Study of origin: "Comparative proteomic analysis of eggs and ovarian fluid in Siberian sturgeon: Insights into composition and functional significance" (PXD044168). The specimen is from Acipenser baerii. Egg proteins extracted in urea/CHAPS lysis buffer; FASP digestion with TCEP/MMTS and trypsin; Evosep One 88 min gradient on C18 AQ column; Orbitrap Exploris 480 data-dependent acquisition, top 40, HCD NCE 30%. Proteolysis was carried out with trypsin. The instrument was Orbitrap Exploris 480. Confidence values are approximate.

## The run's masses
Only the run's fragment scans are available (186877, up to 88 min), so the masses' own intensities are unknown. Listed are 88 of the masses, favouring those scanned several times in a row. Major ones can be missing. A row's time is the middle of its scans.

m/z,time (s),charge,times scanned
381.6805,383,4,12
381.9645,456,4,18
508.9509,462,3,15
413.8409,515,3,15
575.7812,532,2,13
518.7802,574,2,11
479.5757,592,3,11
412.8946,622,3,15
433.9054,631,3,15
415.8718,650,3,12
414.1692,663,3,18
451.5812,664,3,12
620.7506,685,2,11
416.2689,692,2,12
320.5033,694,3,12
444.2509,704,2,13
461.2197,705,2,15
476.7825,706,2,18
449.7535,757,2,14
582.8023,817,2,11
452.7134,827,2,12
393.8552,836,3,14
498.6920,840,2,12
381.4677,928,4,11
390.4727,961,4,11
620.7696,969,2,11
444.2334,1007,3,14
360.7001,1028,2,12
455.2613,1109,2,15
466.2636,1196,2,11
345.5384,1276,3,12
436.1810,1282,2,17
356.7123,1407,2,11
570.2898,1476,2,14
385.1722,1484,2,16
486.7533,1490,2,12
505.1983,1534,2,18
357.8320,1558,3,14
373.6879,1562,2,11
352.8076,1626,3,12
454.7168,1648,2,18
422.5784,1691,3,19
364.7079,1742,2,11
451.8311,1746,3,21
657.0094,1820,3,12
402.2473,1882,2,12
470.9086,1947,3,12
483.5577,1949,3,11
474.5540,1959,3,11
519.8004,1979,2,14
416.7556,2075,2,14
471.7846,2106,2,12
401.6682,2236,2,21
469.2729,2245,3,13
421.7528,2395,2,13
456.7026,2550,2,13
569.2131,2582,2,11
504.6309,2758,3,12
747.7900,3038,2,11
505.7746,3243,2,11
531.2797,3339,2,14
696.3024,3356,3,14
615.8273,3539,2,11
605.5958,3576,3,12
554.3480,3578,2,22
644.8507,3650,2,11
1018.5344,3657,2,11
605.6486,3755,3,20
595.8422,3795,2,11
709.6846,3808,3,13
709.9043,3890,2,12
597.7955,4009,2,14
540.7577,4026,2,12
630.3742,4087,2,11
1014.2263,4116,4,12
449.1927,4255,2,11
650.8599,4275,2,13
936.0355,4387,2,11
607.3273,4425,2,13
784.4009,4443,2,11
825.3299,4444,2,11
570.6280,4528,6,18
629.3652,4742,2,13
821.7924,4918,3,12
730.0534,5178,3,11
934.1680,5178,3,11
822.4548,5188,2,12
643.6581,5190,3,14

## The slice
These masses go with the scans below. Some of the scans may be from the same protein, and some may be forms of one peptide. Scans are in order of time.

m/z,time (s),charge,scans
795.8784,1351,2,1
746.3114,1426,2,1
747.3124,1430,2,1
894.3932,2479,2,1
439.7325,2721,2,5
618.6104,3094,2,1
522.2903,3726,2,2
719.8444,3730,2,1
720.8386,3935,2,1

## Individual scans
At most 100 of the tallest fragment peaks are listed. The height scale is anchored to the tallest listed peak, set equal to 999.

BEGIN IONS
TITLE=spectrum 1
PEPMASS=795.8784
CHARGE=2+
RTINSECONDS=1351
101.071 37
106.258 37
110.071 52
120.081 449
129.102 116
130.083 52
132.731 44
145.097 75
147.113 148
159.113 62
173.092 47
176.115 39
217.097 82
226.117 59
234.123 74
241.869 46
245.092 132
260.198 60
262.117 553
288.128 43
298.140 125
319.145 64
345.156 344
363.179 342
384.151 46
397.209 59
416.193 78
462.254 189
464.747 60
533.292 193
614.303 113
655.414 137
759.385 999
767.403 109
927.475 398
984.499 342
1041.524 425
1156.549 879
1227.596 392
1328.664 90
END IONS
Matched peaks: 147.11 (y1 +K) | 462.25 (y4 +VTD) | 533.29 (y5 +A) | 759.39 (y7 +PE) | 927.48 (y9 +PA) | 984.50 (y10 +G) | 1041.52 (y11 +G) | 1156.55 (y12 +N(+0.98)) | 1227.60 (y13 +A) | 614.30 (y13(2+)) | 262.12 (b2 +FN) | 129.10 (y1-H2O) | 245.09 (b2-NH3) | 345.16 (b3-H2O) | 416.19 (b4-H2O) | 234.12 (a2) | 145.10 (internal TA-CO) | 173.09 (internal TA) | 226.12 (internal GPA) | 298.14 (internal APE) | 397.21 (internal PEAV) | 120.08 (F immonium)
Potential peptides:
* FNTAN(+0.98)GGPAPEAVTDK as its M+1 isotope	fairly high

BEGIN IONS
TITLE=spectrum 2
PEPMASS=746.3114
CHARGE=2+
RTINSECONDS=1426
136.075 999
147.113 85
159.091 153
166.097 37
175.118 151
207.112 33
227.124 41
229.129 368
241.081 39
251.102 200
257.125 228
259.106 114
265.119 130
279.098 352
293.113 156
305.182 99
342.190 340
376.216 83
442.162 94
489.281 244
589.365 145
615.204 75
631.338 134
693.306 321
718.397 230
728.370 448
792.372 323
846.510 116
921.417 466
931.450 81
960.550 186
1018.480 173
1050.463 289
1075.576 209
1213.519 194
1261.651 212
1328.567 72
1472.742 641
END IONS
Matched peaks: 147.11 (y1 +K) | 305.18 (y3 +AS) | 376.22 (y4 +A) | 693.31 (y7 +DSD) | 792.37 (y8 +V) | 921.42 (y9 +E) | 1050.46 (y10 +E) | 1213.52 (y11 +Y) | 279.10 (b2 +YD) | 442.16 (b3 +Y) | 251.10 (a2) | 265.12 (internal YE-CO) | 293.11 (internal YE) | 136.08 (Y immonium)
Potential peptides:
* YDYEEVDSDAASK	high

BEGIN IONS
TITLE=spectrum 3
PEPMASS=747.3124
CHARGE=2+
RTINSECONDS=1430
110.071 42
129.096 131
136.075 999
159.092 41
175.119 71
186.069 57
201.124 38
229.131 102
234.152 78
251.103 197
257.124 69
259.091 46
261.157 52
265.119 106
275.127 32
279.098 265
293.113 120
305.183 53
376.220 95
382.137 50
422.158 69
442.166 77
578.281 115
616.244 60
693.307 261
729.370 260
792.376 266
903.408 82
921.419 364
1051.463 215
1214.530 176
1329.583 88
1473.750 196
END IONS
Matched peaks: 305.18 (y3 +ASK) | 376.22 (y4 +A) | 578.28 (y6 +SD) | 693.31 (y7 +D) | 792.38 (y8 +V) | 921.42 (y9 +E) | 279.10 (b2 +YD) | 442.17 (b3 +Y) | 903.41 (y9-H2O) | 251.10 (a2) | 259.09 (internal EE) | 265.12 (internal YE-CO) | 293.11 (internal YE) | 422.16 (internal YEE) | 136.08 (Y immonium)
Potential peptides:
* YDYEEVDSDAASK as its M+2 isotope	high

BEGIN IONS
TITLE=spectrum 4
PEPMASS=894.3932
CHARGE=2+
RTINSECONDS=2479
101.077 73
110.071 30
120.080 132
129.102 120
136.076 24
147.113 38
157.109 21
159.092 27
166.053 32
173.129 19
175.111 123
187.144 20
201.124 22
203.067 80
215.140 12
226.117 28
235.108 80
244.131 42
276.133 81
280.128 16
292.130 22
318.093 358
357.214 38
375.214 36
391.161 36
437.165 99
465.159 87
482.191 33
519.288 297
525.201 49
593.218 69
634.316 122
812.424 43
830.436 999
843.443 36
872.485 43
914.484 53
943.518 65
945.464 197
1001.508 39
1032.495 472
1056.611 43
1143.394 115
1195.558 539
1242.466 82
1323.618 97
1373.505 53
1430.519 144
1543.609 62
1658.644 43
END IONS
Matched peaks: 519.29 (y5) | 634.32 (y6 +D) | 830.44 (y8 +PV) | 945.46 (y9 +D) | 1032.50 (y10 +S) | 1195.56 (y11 +Y) | 1323.62 (y12 +Q) | 203.07 (b2 +SD) | 318.09 (b3 +D) | 465.16 (b4 +F) | 593.22 (b5 +Q) | 157.11 (y1-H2O) | 812.42 (y8-H2O) | 437.17 (a4) | 173.13 (internal SI-CO) | 201.12 (internal SI) | 276.13 (internal FQ) | 292.13 (internal QY) | 391.16 (internal DFQ) | 120.08 (F immonium) | 136.08 (Y immonium)
Potential peptides:
* SDDFQYSDPVDGSISR	high

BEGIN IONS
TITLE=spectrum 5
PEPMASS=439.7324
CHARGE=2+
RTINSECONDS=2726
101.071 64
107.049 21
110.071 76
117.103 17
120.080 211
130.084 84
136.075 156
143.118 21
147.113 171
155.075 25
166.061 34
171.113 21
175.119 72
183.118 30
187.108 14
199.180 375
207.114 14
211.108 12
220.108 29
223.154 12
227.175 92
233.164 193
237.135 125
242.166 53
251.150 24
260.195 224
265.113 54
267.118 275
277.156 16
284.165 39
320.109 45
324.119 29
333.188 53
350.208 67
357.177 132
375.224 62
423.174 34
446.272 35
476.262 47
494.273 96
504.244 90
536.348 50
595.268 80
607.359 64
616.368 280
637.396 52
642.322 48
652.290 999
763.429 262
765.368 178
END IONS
Matched peaks: 175.12 (y1 +R) | 333.19 (y3 +AS) | 446.27 (y4 +I) | 595.27 (y5 +C(+45.99)) | 652.29 (y6 +G) | 765.37 (y7 +L) | 227.18 (b2 +LL) | 199.18 (a2) | 320.11 (internal LGC(+45.99))
Potential peptides:
* LLGC(+45.99)IASR	high

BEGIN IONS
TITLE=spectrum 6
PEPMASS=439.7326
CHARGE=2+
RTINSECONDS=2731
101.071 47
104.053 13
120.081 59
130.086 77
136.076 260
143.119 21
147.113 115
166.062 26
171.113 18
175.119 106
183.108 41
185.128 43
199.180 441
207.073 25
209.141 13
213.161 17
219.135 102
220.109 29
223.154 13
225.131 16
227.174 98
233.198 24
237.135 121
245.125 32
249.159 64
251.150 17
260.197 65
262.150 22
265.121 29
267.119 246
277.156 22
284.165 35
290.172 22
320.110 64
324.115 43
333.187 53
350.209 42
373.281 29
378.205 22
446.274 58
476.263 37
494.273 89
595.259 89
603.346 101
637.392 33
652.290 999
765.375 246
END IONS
Same precursor as scan 5 and at about the same time. The peaks in common include that scan's b2, y1, y3, y4, y6 and y7.
Matched peaks: 175.12 (y1 +R) | 262.15 (y2 +S) | 333.19 (y3 +A) | 446.27 (y4 +I) | 652.29 (y6 +GC(+45.99)) | 765.38 (y7 +L) | 227.17 (b2 +LL) | 245.13 (y2-NH3) | 199.18 (a2) | 143.12 (internal LG-CO) | 171.11 (internal LG) | 185.13 (internal IA) | 320.11 (internal LGC(+45.99))
Potential peptides:
* LLGC(+45.99)IASR	high

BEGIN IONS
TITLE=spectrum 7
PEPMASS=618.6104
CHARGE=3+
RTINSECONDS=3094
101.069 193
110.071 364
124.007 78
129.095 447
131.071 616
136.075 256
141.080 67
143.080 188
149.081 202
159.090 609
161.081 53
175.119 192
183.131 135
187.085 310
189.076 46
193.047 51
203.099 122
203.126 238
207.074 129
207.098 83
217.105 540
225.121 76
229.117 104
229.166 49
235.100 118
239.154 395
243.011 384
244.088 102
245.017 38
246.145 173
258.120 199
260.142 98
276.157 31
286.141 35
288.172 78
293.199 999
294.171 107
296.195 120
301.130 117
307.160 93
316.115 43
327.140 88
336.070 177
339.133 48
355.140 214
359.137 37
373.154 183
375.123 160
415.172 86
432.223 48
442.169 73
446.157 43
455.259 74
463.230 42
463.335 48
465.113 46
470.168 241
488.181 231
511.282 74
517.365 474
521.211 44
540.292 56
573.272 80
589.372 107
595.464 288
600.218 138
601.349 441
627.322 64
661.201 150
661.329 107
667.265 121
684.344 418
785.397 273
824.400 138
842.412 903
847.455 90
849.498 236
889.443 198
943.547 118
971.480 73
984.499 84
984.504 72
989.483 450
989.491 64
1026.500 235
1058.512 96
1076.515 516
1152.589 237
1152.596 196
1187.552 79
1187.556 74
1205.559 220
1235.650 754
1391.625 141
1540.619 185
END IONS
Matched peaks: 175.12 (y1 +R) | 540.29 (y4 +DHI) | 627.32 (y5 +S) | 684.34 (y6 +G) | 785.40 (y7 +T) | 842.41 (y8 +G) | 989.48 (y9 +F) | 1076.52 (y10 +S) | 1205.56 (y11 +E) | 1391.63 (y13 +GE) | 1540.62 (y14 +C(+45.99)) | 824.40 (y8-H2O) | 971.48 (y9-H2O) | 1058.51 (y10-H2O) | 1187.55 (y11-H2O) | 296.20 (b3-H2O) | 316.12 (internal GEE) | 336.07 (internal C(+45.99)GE) | 465.11 (internal C(+45.99)GEE) | 110.07 (H immonium)
Potential peptides:
* LSLC(+45.99)GEESFGTGSDHIR	high

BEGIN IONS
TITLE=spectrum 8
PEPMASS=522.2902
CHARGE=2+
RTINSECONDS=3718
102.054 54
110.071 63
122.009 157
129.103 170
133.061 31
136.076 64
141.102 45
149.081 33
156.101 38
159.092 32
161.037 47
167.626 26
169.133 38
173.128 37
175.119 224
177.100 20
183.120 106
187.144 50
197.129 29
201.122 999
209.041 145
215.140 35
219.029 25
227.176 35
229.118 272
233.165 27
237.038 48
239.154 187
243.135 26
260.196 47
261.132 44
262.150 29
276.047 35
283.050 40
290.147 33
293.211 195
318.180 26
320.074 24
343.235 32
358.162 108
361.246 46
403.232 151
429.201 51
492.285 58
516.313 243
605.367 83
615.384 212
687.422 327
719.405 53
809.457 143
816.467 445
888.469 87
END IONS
Matched peaks: 175.12 (y1 +R) | 290.15 (y2 +D) | 403.23 (y3 +L) | 516.31 (y4 +I) | 615.38 (y5 +V) | 229.12 (b2 +DL) | 358.16 (b3 +E) | 429.20 (b4 +A) | 201.12 (a2) | 215.14 (internal LE-CO) | 227.18 (internal IL) | 243.14 (internal LE) | 102.05 (E immonium)
Potential peptides:
* DLEAVILDR	high
Probably mixed in: C(+45.99)SGFLMTLK, 2+, precursor 523.25. Ions: 237.04 (b2) | 260.20 (y2) | 361.25 (y3) | 492.29 (y4) | 605.37 (y5) | 809.46 (y7)

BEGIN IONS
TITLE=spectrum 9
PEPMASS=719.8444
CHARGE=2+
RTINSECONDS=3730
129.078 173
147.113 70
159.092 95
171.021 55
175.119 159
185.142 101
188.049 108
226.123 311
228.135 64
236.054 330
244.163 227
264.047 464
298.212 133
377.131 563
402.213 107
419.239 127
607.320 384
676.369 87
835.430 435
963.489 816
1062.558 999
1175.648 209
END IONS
Matched peaks: 175.12 (y1 +R) | 419.24 (y3 +PF) | 607.32 (y5 +ST) | 835.43 (y7 +ID) | 963.49 (y8 +Q) | 1062.56 (y9 +V) | 1175.65 (y10 +I) | 264.05 (b2 +NC(+45.99)) | 377.13 (b3 +I) | 402.21 (y3-NH3) | 236.05 (a2) | 228.14 (internal VQ)
Potential peptides:
* NC(+45.99)IVQIDSTPFR	high

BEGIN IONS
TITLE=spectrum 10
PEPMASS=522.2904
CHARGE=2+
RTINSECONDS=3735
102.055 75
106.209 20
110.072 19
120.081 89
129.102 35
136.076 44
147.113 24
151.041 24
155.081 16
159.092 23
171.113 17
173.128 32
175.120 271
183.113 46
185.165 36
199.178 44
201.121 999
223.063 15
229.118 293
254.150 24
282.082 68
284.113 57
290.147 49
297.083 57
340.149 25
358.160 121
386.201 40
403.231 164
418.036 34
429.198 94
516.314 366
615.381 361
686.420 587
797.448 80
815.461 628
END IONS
Same precursor as scan 8 and at about the same time. Recurring here: scan 8's b2, b3, b4, y1, y2, y3, y4 and y5.
Matched peaks: 175.12 (y1 +R) | 290.15 (y2 +D) | 403.23 (y3 +L) | 516.31 (y4 +I) | 615.38 (y5 +V) | 686.42 (y6 +A) | 815.46 (y7 +E) | 229.12 (b2 +DL) | 358.16 (b3 +E) | 429.20 (b4 +A) | 386.20 (y3-NH3) | 797.45 (y7-H2O) | 340.15 (b3-H2O) | 201.12 (a2) | 171.11 (internal AV) | 102.06 (E immonium)
Potential peptides:
* DLEAVILDR	high

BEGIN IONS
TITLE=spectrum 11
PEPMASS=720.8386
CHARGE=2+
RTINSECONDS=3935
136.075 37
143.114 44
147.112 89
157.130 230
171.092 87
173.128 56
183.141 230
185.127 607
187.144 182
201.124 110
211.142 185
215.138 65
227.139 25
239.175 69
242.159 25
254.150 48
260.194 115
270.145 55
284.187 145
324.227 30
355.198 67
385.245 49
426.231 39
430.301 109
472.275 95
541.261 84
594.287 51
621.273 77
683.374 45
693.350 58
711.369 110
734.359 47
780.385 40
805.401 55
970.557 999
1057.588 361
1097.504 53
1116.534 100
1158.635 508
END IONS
Matched peaks: 147.11 (y1 +K) | 260.19 (y2 +L) | 472.28 (y4 +PD) | 621.27 (y5 +C(+45.99)) | 734.36 (y6 +I) | 805.40 (y7 +A) | 1097.50 (y9 +EY) | 215.14 (b2 +TL) | 187.14 (a2) | 136.08 (Y immonium)
Potential peptides:
* TLEEYAIC(+45.99)PDLK	high

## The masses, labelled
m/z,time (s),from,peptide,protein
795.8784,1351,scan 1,FNTAN(+0.98)GGPAPEAVTDK as its M+1 isotope,Phosphoglucomutase-1 (A0A444U8G1)
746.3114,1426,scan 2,YDYEEVDSDAASK,Phosphoglucomutase-1 (A0A444U8G1)
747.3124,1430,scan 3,YDYEEVDSDAASK as its M+2 isotope,Phosphoglucomutase-1 (A0A444U8G1)
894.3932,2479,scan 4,SDDFQYSDPVDGSISR,Phosphoglucomutase-1 (A0A444U8G1)
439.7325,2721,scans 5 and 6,LLGC(+45.99)IASR,40S ribosomal protein S8 (A0A662YYZ4)
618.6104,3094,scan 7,LSLC(+45.99)GEESFGTGSDHIR,Phosphoglucomutase-1 (A0A444U8G1)
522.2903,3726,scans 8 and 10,DLEAVILDR,Phosphoglucomutase-1 (A0A444U8G1)
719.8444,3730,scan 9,NC(+45.99)IVQIDSTPFR,40S ribosomal protein S8 (A0A662YYZ4)
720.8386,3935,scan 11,TLEEYAIC(+45.99)PDLK,Phosphoglucomutase-1 (A0A444U8G1)

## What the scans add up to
- Scans 1, 2, 3, 4, 7, 8, 10 and 11: 6 peptides of Phosphoglucomutase-1 (EOD39_7017, A0A444U8G1, Acipenser ruthenus). These scans cover residues 135-150, 157-168, 375-391, 432-444, 448-456 and 475-490 of its 566 residues.
- Scans 5, 6 and 9: 2 peptides of 40S ribosomal protein S8 (EOD39_7051, A0A662YYZ4, Acipenser ruthenus). These scans cover residues 759-770 and 831-838 of its 868 residues.